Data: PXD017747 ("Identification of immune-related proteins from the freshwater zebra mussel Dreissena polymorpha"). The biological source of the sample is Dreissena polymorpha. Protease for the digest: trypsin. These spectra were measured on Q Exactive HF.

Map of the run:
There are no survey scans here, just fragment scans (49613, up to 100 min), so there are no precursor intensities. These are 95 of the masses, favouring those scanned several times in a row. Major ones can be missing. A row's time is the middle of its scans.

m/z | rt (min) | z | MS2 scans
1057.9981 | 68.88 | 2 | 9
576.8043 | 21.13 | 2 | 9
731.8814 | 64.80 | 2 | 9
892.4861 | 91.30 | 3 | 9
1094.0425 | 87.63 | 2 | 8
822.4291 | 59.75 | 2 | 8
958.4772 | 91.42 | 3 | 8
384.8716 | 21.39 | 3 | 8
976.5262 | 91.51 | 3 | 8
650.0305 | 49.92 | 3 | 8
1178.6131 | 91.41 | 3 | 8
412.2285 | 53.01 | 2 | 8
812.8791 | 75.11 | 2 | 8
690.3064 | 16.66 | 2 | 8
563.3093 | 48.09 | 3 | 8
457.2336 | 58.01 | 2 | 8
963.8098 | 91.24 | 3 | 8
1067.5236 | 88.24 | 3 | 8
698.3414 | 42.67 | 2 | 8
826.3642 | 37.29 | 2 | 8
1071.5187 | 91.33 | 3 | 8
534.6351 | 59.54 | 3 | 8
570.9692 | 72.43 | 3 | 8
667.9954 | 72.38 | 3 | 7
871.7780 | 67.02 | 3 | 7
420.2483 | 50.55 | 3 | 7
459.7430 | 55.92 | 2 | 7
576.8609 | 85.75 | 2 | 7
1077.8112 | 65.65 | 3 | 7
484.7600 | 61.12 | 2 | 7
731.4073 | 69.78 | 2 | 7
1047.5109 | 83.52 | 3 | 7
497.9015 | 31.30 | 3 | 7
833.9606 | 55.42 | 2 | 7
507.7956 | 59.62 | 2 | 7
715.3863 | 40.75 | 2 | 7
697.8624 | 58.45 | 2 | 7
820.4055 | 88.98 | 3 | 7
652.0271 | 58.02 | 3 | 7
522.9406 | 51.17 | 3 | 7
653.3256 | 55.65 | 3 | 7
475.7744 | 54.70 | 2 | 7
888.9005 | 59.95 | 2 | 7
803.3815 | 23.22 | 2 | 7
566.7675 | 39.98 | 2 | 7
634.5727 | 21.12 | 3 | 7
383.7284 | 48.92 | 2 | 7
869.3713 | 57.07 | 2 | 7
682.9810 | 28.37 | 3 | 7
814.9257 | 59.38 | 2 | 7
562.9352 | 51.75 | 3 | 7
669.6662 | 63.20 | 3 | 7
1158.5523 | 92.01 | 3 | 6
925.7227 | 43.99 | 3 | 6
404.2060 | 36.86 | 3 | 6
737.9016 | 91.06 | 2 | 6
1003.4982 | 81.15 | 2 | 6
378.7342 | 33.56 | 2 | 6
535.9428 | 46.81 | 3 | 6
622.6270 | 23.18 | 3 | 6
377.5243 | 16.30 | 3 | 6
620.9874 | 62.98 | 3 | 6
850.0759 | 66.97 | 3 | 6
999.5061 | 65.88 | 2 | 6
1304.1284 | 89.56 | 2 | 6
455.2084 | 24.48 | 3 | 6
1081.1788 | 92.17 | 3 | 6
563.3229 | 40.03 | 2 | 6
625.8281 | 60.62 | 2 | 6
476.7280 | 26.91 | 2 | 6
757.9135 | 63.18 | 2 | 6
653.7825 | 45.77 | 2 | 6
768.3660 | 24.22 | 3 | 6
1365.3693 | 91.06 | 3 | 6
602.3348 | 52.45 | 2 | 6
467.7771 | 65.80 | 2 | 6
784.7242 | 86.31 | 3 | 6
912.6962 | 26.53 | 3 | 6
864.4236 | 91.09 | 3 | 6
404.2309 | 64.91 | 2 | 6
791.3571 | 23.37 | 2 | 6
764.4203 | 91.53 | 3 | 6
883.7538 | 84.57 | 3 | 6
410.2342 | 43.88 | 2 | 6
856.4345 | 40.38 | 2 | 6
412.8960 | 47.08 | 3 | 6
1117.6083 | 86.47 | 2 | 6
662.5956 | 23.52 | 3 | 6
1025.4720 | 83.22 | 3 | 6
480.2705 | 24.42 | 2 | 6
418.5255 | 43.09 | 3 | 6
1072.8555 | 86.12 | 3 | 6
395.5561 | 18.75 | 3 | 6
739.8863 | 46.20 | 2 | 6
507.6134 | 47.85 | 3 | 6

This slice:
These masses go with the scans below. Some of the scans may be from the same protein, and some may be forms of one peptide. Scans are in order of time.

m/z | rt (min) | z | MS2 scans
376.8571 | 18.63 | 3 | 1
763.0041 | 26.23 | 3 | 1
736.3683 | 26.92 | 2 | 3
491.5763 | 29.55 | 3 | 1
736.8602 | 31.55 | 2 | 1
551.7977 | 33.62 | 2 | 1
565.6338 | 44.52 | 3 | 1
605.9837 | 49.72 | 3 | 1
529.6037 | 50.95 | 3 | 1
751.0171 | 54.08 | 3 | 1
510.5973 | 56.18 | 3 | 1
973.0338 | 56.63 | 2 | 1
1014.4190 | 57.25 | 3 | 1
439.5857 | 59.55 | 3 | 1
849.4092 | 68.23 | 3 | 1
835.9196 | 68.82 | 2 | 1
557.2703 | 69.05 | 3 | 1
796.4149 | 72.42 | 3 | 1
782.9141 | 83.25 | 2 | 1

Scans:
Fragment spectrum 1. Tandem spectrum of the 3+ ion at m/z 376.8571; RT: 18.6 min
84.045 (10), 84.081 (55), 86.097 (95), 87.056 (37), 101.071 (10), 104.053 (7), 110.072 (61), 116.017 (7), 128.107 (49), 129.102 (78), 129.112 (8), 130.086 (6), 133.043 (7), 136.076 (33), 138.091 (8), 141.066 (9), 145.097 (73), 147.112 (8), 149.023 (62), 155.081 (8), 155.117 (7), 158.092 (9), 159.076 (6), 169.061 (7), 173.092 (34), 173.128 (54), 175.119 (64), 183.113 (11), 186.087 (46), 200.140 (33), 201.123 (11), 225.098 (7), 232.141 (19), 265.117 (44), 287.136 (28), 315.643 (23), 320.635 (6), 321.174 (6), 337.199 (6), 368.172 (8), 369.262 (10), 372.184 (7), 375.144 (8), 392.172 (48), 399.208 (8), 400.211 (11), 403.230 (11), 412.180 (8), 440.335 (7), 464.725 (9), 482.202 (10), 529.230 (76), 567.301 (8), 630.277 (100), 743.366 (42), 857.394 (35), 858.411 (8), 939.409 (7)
Matched peaks: imm. L/I = 86.097; imm. N = 87.056; imm. H = 110.072; imm. R = 129.112; imm. C(cam) = 133.043; TA-28 internal = 145.097; TA-18 internal = 155.081; y1-17 = 158.092; TA internal = 173.092; a2 = 173.128; y1 = 175.119; b2-18 = 183.113; AN internal = 186.087; b2 = 201.123; y2 = 232.141; y4^2 = 265.117; TAN internal = 287.136; y5^2 = 315.643; y6^2 = 372.184; y3-17 = 375.144; y3 = 392.172; y8^2 = 464.725; y4 = 529.230; y5 = 630.277; y6 = 743.366
Top hit: VTANLTHC(cam)GR, 99%

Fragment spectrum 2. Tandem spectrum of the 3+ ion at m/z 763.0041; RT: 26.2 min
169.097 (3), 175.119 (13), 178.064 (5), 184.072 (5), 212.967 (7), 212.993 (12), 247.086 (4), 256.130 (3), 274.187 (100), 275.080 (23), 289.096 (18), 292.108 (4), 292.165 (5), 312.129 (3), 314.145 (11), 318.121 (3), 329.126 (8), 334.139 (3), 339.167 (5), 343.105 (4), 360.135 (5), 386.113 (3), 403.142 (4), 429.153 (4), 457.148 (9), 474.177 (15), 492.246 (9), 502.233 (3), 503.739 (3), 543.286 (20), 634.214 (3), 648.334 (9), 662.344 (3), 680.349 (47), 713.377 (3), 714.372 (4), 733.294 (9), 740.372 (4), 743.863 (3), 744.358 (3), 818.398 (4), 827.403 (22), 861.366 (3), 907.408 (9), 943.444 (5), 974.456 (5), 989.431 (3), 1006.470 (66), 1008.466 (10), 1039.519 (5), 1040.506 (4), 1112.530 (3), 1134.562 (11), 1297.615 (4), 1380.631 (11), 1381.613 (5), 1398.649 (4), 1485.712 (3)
Matched peaks: PA internal = 169.097; y1 = 175.119; a3 = 247.086; PAS internal = 256.130; y2 = 274.187; b3 = 275.080; C(cam)Q internal = 289.096; YK internal = 292.165; AC(cam)P internal = 329.126; C(cam)QA internal = 360.135; b4-17 = 386.113; b4 = 403.142; b5-17 = 457.148; b5 = 474.177; y9^2 = 503.739; y5 = 543.286; b6 = 634.214; PASTYK internal = 648.334; y6-18 = 662.344; y6 = 680.349; y15-18^2 = 818.398; y15^2 = 827.403; y16^2 = 907.408; y9-17 = 989.431; y9 = 1006.470; y10 = 1134.562; y11 = 1297.615; y13 = 1485.712
Top hit: GGC(cam)QAC(cam)PASTYKPNDHPGDVR, 75%

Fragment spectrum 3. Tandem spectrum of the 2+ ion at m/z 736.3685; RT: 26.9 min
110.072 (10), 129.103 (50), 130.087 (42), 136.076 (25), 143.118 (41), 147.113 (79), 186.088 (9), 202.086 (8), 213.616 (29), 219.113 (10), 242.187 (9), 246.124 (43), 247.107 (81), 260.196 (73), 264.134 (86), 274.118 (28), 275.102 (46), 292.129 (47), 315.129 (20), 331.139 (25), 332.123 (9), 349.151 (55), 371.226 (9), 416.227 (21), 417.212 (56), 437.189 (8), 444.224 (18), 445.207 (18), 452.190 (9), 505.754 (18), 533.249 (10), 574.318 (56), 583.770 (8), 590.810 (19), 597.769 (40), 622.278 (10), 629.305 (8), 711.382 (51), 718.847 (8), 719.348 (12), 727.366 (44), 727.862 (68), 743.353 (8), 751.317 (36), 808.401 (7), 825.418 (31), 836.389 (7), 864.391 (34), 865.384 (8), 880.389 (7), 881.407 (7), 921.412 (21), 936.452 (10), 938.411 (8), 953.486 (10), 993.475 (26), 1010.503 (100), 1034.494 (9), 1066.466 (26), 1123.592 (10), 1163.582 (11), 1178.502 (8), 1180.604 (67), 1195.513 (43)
Matched peaks: imm. H = 110.072; y1-18 = 129.103; y1-17 = 130.087; imm. Y = 136.076; y1 = 147.113; GQ internal = 186.088; y2-18 = 242.187; y2 = 260.196; a2 = 264.134; b2-18 = 274.118; b2-17 = 275.102; b2 = 292.129; GQE internal = 315.129; b3-18 = 331.139; b3-17 = 332.123; b3 = 349.151; y3-18 = 371.226; GQNH internal = 437.189; b4-18 = 444.224; b4-17 = 445.207; HGQE internal = 452.190; y9^2 = 505.754; b10-18^2 = 533.249; y5 = 574.318; y11^2 = 590.810; b11-18^2 = 597.769; b6-18 = 629.305; y6 = 711.382; precursor-18^2 = 727.366; precursor-17^2 = 727.862; b7-18 = 743.353; y7-17 = 808.401; y7 = 825.418; y8-17 = 936.452; b9-17 = 938.411; y8 = 953.486; y9-17 = 993.475; y9 = 1010.503; b10-17 = 1066.466; y10 = 1123.592; y11-17 = 1163.582; y11 = 1180.604; b11-17 = 1195.513
Top hit: QYGIGQNHGQEIK, 99%

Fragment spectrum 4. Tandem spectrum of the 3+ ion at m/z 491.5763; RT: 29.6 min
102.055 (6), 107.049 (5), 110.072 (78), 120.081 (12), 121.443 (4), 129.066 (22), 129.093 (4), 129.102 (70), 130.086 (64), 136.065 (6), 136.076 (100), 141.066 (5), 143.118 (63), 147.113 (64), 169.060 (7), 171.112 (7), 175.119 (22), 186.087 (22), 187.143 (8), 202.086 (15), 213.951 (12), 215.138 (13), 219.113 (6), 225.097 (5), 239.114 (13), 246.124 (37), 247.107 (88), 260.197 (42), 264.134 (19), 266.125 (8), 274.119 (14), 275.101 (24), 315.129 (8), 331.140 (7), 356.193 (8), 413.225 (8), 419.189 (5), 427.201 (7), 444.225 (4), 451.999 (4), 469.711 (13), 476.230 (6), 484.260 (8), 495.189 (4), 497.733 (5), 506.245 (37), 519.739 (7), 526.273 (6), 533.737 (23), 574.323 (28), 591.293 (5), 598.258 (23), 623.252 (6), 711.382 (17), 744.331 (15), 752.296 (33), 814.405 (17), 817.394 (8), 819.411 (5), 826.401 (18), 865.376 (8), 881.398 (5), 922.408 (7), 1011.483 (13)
Relative to scan 3, the neutral mass is about 0.98 Da heavier. The peaks in common include that scan's y1, y2, y5 and y6. Moved by the same mass, divided by the ion's charge: scan 3's y7 to 826.401, y9 to 1011.483, y9^2 to 506.245, y11^2 to 591.293.
Matched peaks: imm. E = 102.055; imm. H = 110.072; y1-18 = 129.102; y1-17 = 130.086; imm. Y = 136.076; GI-28 internal = 143.118; y1 = 147.113; GI internal = 171.112; GQ internal = 186.087; y2 = 260.197; a2 = 264.134; b2-18 = 274.119; b2-17 = 275.101; GQE internal = 315.129; b3-18 = 331.140; y6^2 = 356.193; b4-18 = 444.225; b9-18^2 = 469.711; y9-17^2 = 497.733; y9^2 = 506.245; b10-18^2 = 533.737; y5 = 574.323; y11^2 = 591.293; b11-18^2 = 598.258; y6 = 711.382; b7-18 = 744.331; y7 = 826.401; b8-18 = 881.398; y9 = 1011.483
Top hit: QYGIGQN(deam)HGQEIK, 98%

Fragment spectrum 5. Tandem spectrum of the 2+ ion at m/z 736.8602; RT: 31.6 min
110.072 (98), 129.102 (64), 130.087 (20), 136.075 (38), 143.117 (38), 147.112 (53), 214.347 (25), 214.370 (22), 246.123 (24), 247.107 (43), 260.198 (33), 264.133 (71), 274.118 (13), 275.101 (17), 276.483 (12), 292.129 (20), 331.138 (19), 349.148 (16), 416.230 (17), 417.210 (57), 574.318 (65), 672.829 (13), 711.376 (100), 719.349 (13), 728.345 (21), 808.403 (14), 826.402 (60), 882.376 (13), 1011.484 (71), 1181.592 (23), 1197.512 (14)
The same neutral mass as scan 4, in a different charge state, but 2 min later. Shared peaks include scan 4's y1, y2, y5, y6, y7 and y9.
Matched peaks: imm. H = 110.072; y1-18 = 129.102; y1-17 = 130.087; imm. Y = 136.075; y1 = 147.112; y2 = 260.198; a2 = 264.133; b2-18 = 274.118; b2-17 = 275.101; b2 = 292.129; b3-18 = 331.138; b3 = 349.148; y5 = 574.318; y12^2 = 672.829; y6 = 711.376; precursor-17^2 = 728.345; y7 = 826.402; b8-17 = 882.376; y9 = 1011.484; y11 = 1181.592
Top hit: QYGIGQN(deam)HGQEIK, 95%

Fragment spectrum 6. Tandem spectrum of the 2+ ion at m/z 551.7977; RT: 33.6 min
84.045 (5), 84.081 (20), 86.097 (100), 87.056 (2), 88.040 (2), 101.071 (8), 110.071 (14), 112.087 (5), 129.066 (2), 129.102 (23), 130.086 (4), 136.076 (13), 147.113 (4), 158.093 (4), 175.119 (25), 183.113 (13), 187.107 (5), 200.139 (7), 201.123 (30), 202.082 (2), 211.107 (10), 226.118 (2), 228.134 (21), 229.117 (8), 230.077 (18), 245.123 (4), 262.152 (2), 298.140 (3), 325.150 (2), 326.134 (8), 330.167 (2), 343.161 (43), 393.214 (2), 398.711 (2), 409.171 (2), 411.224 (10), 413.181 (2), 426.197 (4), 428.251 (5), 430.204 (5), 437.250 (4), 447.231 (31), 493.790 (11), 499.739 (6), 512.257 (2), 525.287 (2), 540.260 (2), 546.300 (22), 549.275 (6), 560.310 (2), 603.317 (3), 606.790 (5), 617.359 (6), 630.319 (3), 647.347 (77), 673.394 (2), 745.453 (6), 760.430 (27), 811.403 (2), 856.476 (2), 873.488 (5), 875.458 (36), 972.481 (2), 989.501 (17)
Matched peaks: imm. Q-17 = 84.045; imm. L/I = 86.097; imm. N = 87.056; imm. D = 88.040; imm. Q = 101.071; imm. R-17 = 112.087; y1-17 = 158.093; y1 = 175.119; TV-18 internal = 183.113; a2 = 200.139; TV internal = 201.123; ND-28 internal = 202.082; b2-17 = 211.107; b2 = 228.134; DI internal = 229.117; ND internal = 230.077; y2-17 = 245.123; y2 = 262.152; b3-18 = 325.150; b3-17 = 326.134; DIT internal = 330.167; b3 = 343.161; y4-17 = 430.204; y4 = 447.231; y5 = 546.300; y6-17 = 630.319; y6 = 647.347; y7 = 760.430; y8 = 875.458; y9-17 = 972.481; y9 = 989.501
Top hit: INDITVGQSR, 75%

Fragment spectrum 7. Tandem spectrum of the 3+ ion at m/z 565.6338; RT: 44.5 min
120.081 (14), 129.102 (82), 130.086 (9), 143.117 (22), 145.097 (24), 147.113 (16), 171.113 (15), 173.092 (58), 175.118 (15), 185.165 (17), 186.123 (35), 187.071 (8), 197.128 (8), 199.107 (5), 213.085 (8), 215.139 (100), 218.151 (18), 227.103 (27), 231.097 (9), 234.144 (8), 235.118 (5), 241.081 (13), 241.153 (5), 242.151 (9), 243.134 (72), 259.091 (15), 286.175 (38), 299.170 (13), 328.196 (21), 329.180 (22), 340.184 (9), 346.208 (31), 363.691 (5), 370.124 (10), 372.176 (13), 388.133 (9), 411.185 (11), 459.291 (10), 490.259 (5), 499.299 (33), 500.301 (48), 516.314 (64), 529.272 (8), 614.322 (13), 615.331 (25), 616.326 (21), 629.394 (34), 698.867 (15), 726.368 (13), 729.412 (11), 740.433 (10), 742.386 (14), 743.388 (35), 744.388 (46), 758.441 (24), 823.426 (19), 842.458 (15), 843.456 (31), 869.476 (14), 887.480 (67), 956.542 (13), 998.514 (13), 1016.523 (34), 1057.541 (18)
Matched peaks: y1-18 = 129.102; y1-17 = 130.086; y1 = 147.113; y3-17^2 = 173.092; y2 = 234.144; b3 = 299.170; y5 = 490.259; y10^2 = 529.272; y13^2 = 698.867; y8 = 823.426; y10 = 1057.541
Top hit: (ac)-AGKPELPHGYLGAQSK, 85%
Likely interfering peptide: IEEELGIQAK (2+, m/z 565.31): y2 = 218.151; b2 = 243.134; y3 = 346.208; b3 = 372.176; y4 = 459.291; y5 = 516.314; y6 = 629.394; y7 = 758.441; y8 = 887.480; y9 = 1016.523

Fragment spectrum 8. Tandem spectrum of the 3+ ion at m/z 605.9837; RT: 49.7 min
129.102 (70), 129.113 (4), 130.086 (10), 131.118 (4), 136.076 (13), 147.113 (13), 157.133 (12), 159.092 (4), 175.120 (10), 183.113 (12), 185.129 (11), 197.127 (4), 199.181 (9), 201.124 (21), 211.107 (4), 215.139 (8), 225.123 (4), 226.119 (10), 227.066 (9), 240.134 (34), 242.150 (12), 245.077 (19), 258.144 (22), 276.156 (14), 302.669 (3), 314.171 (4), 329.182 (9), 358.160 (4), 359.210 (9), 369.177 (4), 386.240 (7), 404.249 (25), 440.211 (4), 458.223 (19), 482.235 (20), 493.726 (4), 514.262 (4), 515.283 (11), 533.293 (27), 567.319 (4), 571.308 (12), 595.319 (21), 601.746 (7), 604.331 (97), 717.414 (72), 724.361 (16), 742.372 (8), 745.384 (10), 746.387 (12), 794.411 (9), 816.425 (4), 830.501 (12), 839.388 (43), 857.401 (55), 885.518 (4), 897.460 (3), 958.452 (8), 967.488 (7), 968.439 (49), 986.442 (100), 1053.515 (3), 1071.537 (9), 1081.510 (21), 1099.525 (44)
Matched peaks: y1-18 = 129.102; imm. R = 129.113; y1-17 = 130.086; y1 = 147.113; LA-28 internal = 157.133; LA internal = 185.129; a2 = 201.124; b2-18 = 211.107; ED-18 internal = 227.066; ED internal = 245.077; y2-18 = 258.144; y2 = 276.156; y5^2 = 302.669; LAE internal = 314.171; AEK internal = 329.182; LED internal = 358.160; y6^2 = 359.210; y3-18 = 386.240; y3 = 404.249; AEKE internal = 458.223; b4-18 = 482.235; b8^2 = 493.726; DRLE internal = 514.262; y4-18 = 515.283; y4 = 533.293; b5-18 = 595.319; y5 = 604.331; y6 = 717.414; b6-18 = 724.361; b6 = 742.372; y13^2 = 794.411; y7 = 830.501; b7-18 = 839.388; b7 = 857.401; a8 = 958.452; b8-18 = 968.439; b8 = 986.442; a9 = 1071.537; b9-18 = 1081.510; b9 = 1099.525
Top hit: EVDRLEDELLAEKEK, 99%

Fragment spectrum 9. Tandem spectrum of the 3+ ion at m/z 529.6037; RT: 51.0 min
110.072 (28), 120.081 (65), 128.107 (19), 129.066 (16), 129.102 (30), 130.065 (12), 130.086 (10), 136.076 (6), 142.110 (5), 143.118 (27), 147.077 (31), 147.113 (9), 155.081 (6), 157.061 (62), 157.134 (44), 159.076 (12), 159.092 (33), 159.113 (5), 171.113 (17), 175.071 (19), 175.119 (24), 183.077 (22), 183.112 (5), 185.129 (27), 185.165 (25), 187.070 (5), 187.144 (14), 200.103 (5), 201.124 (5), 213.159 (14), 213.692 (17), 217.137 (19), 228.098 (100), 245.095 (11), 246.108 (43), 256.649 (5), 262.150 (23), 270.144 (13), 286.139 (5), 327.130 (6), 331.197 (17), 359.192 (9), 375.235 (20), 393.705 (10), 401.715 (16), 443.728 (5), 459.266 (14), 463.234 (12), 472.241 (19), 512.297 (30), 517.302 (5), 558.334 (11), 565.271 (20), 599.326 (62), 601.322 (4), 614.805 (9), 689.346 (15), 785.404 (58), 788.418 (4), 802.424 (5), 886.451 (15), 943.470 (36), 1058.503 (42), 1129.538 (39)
Matched peaks: imm. H = 110.072; VA-28 internal = 143.118; a2 = 147.077; b2-18 = 157.061; AI-28 internal = 157.134; SA internal = 159.076; imm. W = 159.092; VA internal = 171.113; b2 = 175.071; y1 = 175.119; LS-18 internal = 183.112; AI internal = 185.129; IV-28 internal = 185.165; AD internal = 187.070; LS internal = 201.124; IV internal = 213.159; b3-18 = 228.098; b3 = 246.108; y4^2 = 256.649; y2 = 262.150; VAD internal = 286.139; a4 = 331.197; b4 = 359.192; y3 = 375.235; y7^2 = 443.728; y8-18^2 = 463.234; y8^2 = 472.241; y4 = 512.297; y10^2 = 565.271; y5 = 599.326; y11^2 = 614.805; y6 = 785.404; y7 = 886.451; y8 = 943.470; y9 = 1058.503; y10 = 1129.538
Top hit: SSAIVADGTWSHLSR, 99%

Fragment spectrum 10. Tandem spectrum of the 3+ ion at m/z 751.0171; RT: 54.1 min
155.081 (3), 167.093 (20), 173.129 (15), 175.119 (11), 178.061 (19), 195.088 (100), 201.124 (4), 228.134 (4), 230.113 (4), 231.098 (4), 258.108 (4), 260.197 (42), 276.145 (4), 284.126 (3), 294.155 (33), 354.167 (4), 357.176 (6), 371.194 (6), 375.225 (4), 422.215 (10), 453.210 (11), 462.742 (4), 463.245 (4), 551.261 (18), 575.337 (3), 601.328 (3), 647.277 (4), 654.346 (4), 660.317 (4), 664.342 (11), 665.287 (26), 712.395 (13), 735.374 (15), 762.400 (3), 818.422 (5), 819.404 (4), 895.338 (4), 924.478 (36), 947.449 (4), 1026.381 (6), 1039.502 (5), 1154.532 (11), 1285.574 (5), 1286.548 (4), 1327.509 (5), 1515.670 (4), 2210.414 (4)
Matched peaks: a2 = 167.093; SL-28 internal = 173.129; b2 = 195.088; SL internal = 201.124; VQ internal = 228.134; QE-28 internal = 230.113; TE internal = 231.098; QE internal = 258.108; y2 = 260.197; b3-18 = 276.145; b3 = 294.155; VQE internal = 357.176; QEL internal = 371.194; y3 = 375.225; b4 = 422.215; DHSL internal = 453.210; y8^2 = 462.742; y8^2 isotope = 463.245; b5 = 551.261; y5 = 575.337; b6 = 664.342; PDHSLD internal = 665.287; y6 = 712.395; b7 = 735.374; b8-18 = 818.422; b8-17 = 819.404; y8 = 924.478; b9-18 = 947.449; y9 = 1039.502; y10 = 1154.532; y11 = 1285.574; y13 = 1515.670
Top hit: GHVQELATEMDDPDHSLDIK via the M+1 peak, 99%

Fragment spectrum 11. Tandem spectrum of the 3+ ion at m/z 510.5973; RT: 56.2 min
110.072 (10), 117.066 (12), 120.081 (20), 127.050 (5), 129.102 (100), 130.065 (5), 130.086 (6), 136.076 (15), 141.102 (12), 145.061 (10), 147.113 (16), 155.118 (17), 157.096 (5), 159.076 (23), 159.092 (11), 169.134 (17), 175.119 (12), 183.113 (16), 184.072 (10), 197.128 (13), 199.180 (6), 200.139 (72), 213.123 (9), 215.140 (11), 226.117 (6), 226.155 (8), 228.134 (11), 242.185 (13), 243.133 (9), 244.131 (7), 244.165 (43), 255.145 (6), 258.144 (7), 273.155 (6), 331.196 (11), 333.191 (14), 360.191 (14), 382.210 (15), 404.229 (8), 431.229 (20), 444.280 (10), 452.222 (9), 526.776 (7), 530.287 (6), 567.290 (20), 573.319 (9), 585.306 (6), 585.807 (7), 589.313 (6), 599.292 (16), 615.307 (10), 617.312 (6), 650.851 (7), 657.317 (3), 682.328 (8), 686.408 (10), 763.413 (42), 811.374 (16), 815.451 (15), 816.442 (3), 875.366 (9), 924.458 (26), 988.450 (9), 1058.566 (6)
Matched peaks: a2 = 117.066; imm. F = 120.081; b2-18 = 127.050; imm. Y = 136.076; b2 = 145.061; y1 = 175.119; b3-18 = 184.072; y3 = 452.222; y4 = 599.292; y5-64 = 682.328; y6-64 = 811.374; y6 = 875.366; y7-64 = 924.458; y7 = 988.450
Top hit: GSGVLKIEM(ox)FYNR, 90%
Likely interfering peptide: TGVPVYAWK (2+, m/z 510.78): y1 = 147.113; b2 = 159.076; b3 = 258.144; y2 = 333.191; y3 = 404.229; y4 = 567.290; y6 = 763.413

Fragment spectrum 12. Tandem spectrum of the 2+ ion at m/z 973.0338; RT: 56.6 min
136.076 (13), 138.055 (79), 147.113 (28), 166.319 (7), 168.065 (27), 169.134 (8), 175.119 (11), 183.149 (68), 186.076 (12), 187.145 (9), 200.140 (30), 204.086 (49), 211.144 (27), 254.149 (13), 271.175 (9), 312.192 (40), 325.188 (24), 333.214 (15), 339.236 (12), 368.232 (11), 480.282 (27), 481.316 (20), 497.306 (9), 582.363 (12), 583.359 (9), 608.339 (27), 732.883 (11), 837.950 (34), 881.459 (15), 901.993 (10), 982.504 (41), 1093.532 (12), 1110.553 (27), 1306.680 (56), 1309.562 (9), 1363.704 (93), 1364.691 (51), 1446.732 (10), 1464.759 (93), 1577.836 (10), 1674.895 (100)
Matched peaks: y1 = 147.113; PI-28 internal = 183.149; AK internal = 200.140; PI internal = 211.144; b3-17 = 254.149; b3 = 271.175; PIT internal = 312.192; PVQ internal = 325.188; y3 = 333.214; b4 = 368.232; y4 = 480.282; b5 = 481.316; b6 = 582.363; y5 = 608.339; y13^2 = 732.883; y15^2 = 837.950; y7 = 881.459; y16^2 = 901.993; y8 = 982.504; y9-17 = 1093.532; y9 = 1110.553; y11 = 1306.680; y12 = 1363.704; y13-18 = 1446.732; y13 = 1464.759; y14 = 1577.836; y15 = 1674.895
Top hit: AAKPITGPVQTC(cam)IQFSVK, 75%

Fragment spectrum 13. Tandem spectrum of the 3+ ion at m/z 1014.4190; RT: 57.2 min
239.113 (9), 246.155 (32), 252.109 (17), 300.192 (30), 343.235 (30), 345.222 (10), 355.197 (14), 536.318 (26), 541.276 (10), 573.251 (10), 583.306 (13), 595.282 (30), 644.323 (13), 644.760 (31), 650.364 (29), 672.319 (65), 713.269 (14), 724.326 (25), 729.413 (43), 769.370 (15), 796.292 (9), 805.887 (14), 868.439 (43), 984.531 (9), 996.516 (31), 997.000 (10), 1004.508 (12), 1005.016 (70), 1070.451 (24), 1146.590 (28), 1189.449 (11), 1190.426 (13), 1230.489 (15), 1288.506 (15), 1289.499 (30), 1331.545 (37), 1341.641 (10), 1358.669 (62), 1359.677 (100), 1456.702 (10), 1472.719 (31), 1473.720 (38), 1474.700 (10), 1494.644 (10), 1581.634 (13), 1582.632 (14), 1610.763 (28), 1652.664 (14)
Matched peaks: b2 = 239.113; y2 = 246.155; y5 = 595.282; b11^2 = 644.760; b6 = 713.269; y6 = 724.326; b7-18 = 796.292; y9 = 1070.451; b10 = 1189.449; y10 = 1230.489; b11 = 1288.506; b11 isotope = 1289.499; y11 = 1331.545; y13 = 1581.634; y13 isotope = 1582.632; y14 = 1652.664
Top hit: THDC(cam)AQTC(cam)TNVVASYTC(cam)SC(cam)VEGYEAR via the M+2 peak, 90%

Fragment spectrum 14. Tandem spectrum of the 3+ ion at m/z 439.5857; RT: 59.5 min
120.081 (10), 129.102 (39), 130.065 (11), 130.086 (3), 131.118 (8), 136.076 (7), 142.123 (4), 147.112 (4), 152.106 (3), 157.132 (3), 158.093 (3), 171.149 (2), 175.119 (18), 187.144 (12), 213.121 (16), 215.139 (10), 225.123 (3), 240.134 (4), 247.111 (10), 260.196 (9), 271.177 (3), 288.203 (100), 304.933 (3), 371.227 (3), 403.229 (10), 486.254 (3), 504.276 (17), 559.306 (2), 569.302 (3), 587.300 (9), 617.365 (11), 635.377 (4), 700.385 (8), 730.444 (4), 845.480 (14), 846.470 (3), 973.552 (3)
Matched peaks: y1-17 = 158.093; y1 = 175.119; a2 = 187.144; b2 = 215.139; y2-17 = 271.177; y2 = 288.203; y3 = 403.229; EKDL internal = 486.254; y4 = 504.276; a5 = 559.306; b5 = 587.300; y5 = 617.365; b6 = 700.385; y6 = 730.444; y7 = 845.480; y8 = 973.552
Top hit: LTEKDLLTDIR, 99%

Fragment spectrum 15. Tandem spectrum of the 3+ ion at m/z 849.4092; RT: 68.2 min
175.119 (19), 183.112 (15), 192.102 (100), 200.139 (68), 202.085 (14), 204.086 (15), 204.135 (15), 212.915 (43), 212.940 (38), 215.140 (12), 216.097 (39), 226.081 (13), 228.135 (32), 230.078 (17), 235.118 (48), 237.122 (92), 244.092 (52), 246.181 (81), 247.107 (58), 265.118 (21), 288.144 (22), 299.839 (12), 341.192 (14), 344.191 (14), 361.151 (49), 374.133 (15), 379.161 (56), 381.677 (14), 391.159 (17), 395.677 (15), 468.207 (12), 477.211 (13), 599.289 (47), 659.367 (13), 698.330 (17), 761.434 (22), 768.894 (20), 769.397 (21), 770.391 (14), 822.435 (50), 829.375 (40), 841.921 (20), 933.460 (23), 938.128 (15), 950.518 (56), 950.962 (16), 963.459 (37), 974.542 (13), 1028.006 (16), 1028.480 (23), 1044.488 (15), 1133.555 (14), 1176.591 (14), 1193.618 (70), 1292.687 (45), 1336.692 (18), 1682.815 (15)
Matched peaks: NL-28 internal = 200.139; TN internal = 216.097; EN-18 internal = 226.081; NL internal = 228.135; a2 = 237.122; EN internal = 244.092; y2 = 246.181; b2-18 = 247.107; b2 = 265.118; b3-18 = 361.151; b3 = 379.161; NEF internal = 391.159; y6 = 659.367; y7 = 822.435; y14^2 = 841.921; y8 = 950.518; y16^2 = 963.459; y10-17 = 1176.591; y10 = 1193.618; y11 = 1292.687; y14 = 1682.815
Top hit: YTNLENEFDQVNEKYNEGIVK, 99%

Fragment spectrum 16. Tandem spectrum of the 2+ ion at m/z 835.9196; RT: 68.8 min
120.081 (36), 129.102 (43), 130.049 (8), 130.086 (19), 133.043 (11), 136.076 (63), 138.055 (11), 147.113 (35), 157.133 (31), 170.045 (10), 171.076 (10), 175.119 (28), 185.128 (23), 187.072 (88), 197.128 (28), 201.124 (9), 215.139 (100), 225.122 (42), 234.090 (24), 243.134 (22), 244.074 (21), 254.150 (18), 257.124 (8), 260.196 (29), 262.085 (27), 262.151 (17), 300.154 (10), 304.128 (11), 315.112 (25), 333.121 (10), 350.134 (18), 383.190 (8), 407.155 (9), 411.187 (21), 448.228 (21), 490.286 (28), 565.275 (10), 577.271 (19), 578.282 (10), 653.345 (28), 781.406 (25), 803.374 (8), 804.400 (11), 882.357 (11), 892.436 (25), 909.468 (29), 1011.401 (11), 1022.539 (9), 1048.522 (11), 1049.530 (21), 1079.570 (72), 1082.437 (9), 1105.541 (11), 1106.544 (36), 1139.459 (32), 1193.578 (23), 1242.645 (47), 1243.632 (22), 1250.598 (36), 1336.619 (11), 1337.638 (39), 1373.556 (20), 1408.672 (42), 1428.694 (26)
Matched peaks: y1-18 = 129.102; y1-17 = 130.086; imm. Y = 136.076; y1 = 147.113; GE internal = 187.072; a2 = 215.139; b2-18 = 225.122; b2 = 243.134; QQ internal = 257.124; y2 = 260.196; b3 = 300.154; GEY internal = 350.134; GEYG internal = 407.155; b4-18 = 411.187; y4 = 490.286; y5 = 653.345; y6 = 781.406; y7-17 = 892.436; y7 = 909.468; y8 = 1022.539; y9 = 1079.570; y10 = 1242.645; y12 = 1428.694
Top hit: ELGEYGLQQYTEIK, 99%

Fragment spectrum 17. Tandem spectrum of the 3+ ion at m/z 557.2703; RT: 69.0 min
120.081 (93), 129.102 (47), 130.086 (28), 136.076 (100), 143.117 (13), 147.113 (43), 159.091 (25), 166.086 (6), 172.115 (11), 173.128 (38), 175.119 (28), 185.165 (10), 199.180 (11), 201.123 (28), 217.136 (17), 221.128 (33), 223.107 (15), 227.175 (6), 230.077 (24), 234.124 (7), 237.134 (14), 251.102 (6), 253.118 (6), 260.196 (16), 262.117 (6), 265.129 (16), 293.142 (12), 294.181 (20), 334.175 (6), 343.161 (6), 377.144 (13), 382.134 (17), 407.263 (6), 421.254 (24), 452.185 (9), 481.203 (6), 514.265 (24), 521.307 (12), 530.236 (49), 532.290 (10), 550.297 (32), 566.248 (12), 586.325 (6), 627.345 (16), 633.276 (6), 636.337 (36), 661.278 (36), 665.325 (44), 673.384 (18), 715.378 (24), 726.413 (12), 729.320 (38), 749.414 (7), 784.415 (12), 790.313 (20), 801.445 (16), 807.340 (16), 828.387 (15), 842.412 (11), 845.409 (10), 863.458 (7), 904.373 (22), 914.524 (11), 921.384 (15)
Matched peaks: imm. F = 120.081; imm. Y = 136.076; y1 = 175.119; a2 = 221.128; b4-18^2 = 234.124; HED internal = 382.134; y3 = 421.254; VHED internal = 481.203; y4-18 = 532.290; y4 = 550.297; y5 = 665.325; b6 = 729.320; y6 = 828.387; b7 = 842.412
Top hit: TFVHEDIYDEFVR, 90%
Likely interfering peptide: QFRDMENIDNFLK (3+, m/z 557.27): y1 = 147.113; y2 = 260.196; y3 = 407.263; y4 = 521.307; y5 = 636.337; y6 = 749.414; b6 = 807.340; y7 = 863.458; b7 = 921.384

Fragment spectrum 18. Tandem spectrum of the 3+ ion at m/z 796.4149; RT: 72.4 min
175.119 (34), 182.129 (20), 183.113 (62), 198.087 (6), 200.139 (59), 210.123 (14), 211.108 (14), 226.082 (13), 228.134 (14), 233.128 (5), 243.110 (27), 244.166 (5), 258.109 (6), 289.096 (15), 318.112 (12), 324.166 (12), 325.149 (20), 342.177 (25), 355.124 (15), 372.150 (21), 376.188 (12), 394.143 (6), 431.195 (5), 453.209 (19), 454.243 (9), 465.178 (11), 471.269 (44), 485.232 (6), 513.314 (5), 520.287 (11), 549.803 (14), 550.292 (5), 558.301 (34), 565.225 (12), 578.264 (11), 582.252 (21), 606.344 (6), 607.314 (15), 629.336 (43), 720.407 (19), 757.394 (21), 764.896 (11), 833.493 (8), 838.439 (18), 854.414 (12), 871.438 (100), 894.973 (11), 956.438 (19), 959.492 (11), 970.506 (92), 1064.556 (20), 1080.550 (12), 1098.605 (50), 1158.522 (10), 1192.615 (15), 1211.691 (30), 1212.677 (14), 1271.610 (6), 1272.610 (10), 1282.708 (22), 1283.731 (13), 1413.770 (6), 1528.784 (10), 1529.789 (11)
Matched peaks: y1 = 175.119; a2 = 200.139; b2-18 = 210.123; b2-17 = 211.108; b2 = 228.134; NQ internal = 243.110; QE internal = 258.109; DMA internal = 318.112; b3-18 = 324.166; b3-17 = 325.149; b3 = 342.177; NQE internal = 372.150; LFD internal = 376.188; FDM internal = 394.143; DMAL internal = 431.195; b4-17 = 453.209; y4-17 = 454.243; FDMA internal = 465.178; y4 = 471.269; NQEL internal = 485.232; y10^2 = 549.803; y5 = 558.301; b5-17 = 582.252; y11^2 = 606.344; y6 = 629.336; y7 = 757.394; y14^2 = 764.896; y15^2 = 838.439; y8-17 = 854.414; y8 = 871.438; y16^2 = 894.973; b8-18 = 956.438; y17^2 = 959.492; y9 = 970.506; y19^2 = 1080.550; y10 = 1098.605; b10-18 = 1158.522; y11 = 1211.691; b11-18 = 1271.610; b11-17 = 1272.610; y12 = 1282.708; y13 = 1413.770; y14 = 1528.784; y14 isotope = 1529.789
Top hit: QVNQELFDMALKVNQASPAQR, 90%

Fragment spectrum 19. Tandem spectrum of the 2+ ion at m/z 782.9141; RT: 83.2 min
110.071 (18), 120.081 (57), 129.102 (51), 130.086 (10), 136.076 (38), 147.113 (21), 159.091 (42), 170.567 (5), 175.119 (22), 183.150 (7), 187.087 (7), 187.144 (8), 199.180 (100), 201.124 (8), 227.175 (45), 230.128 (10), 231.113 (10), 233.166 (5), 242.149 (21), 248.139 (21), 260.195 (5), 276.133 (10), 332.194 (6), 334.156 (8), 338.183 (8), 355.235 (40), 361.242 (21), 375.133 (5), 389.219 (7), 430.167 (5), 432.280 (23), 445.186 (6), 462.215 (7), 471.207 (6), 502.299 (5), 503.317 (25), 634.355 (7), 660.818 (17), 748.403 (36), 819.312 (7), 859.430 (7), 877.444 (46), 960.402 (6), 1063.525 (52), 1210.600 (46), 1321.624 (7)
Matched peaks: imm. F = 120.081; y1-18 = 129.102; y1-17 = 130.086; y1 = 147.113; imm. W = 159.091; a2 = 199.180; b2 = 227.175; IQ internal = 242.149; QF-28 internal = 248.139; y2 = 260.195; QF internal = 276.133; FW internal = 334.156; b3 = 355.235; y3 = 361.242; ENM internal = 375.133; IQF internal = 389.219; y4 = 432.280; QFW internal = 462.215; b4 = 502.299; y5 = 503.317; y6 = 634.355; y11-18^2 = 660.818; y7 = 748.403; y8-18 = 859.430; y8 = 877.444; y9 = 1063.525; y10 = 1210.600; y11-17 = 1321.624
Top hit: IIQFWENMAATLK, 99%

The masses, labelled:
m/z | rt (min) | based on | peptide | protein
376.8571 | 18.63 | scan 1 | VTANLTHC(cam)GR | KY-like immunoglobulin-like domain-containing protein (A0A9D4LD64)
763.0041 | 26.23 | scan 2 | GGC(cam)QAC(cam)PASTYKPNDHPGDVR (uncertain) | -
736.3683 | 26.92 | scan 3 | QYGIGQNHGQEIK | Alpha-macroglobulin receptor-binding domain-containing protein (A0A9D4DN83)
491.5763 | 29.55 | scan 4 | QYGIGQN(deam)HGQEIK | Alpha-macroglobulin receptor-binding domain-containing protein (A0A9D4DN83)
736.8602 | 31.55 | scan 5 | QYGIGQN(deam)HGQEIK | Alpha-macroglobulin receptor-binding domain-containing protein (A0A9D4DN83)
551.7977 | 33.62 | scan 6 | INDITVGQSR (uncertain) | -
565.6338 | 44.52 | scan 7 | (ac)-AGKPELPHGYLGAQSK | KY-like immunoglobulin-like domain-containing protein (A0A9D4LD64)
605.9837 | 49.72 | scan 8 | EVDRLEDELLAEKEK | Tropomyosin (A0A9D4QRY0)
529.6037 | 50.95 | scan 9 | SSAIVADGTWSHLSR | KY-like immunoglobulin-like domain-containing protein (A0A9D4LD64)
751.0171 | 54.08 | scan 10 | GHVQELATEMDDPDHSLDIK via the M+1 peak | Uncharacterized protein (A0A9D4BHU8)
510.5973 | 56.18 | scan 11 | GSGVLKIEM(ox)FYNR | Alpha-macroglobulin receptor-binding domain-containing protein (A0A9D4DN83)
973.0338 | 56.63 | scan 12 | AAKPITGPVQTC(cam)IQFSVK (uncertain) | -
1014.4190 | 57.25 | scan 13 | THDC(cam)AQTC(cam)TNVVASYTC(cam)SC(cam)VEGYEAR via the M+2 peak | Uncharacterized protein (A0A9D4IRH2)
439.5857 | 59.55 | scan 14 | LTEKDLLTDIR | ATP synthase alpha subunit C-terminal domain-containing protein (A0A9D4KHR7)
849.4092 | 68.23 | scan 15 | YTNLENEFDQVNEKYNEGIVK | Tropomyosin (A0A9D4QRY0)
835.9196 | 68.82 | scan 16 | ELGEYGLQQYTEIK | Omega-crystallin (A0A9D4K2E0)
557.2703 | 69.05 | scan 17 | TFVHEDIYDEFVR | Omega-crystallin (A0A9D4K2E0)
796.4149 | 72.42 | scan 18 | QVNQELFDMALKVNQASPAQR | Alpha-macroglobulin receptor-binding domain-containing protein (A0A9D4DN83)
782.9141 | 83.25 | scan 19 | IIQFWENMAATLK | Uncharacterized protein (A0A9D4ID56)

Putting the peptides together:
- Scans 1, 7 and 9: 3 peptides of KY-like immunoglobulin-like domain-containing protein (DPMN_098173, A0A9D4LD64). These scans cover residues 2-17, 52-61 and 165-179 of its 221 residues.
- Scans 3, 4, 5, 11 and 18: 3 peptides of Alpha-macroglobulin receptor-binding domain-containing protein (DPMN_187016, A0A9D4DN83). These scans cover residues 21-33, 213-225 and 245-265 of its 332 residues.
- Scans 8 and 15: 2 peptides of Tropomyosin (DPMN_114642, A0A9D4QRY0). These scans cover residues 50-70 and 252-266 of its 284 residues.
- Scans 16 and 17: 2 peptides of Omega-crystallin (DPMN_103498, A0A9D4K2E0). These scans cover residues 305-317 and 472-485 of its 496 residues.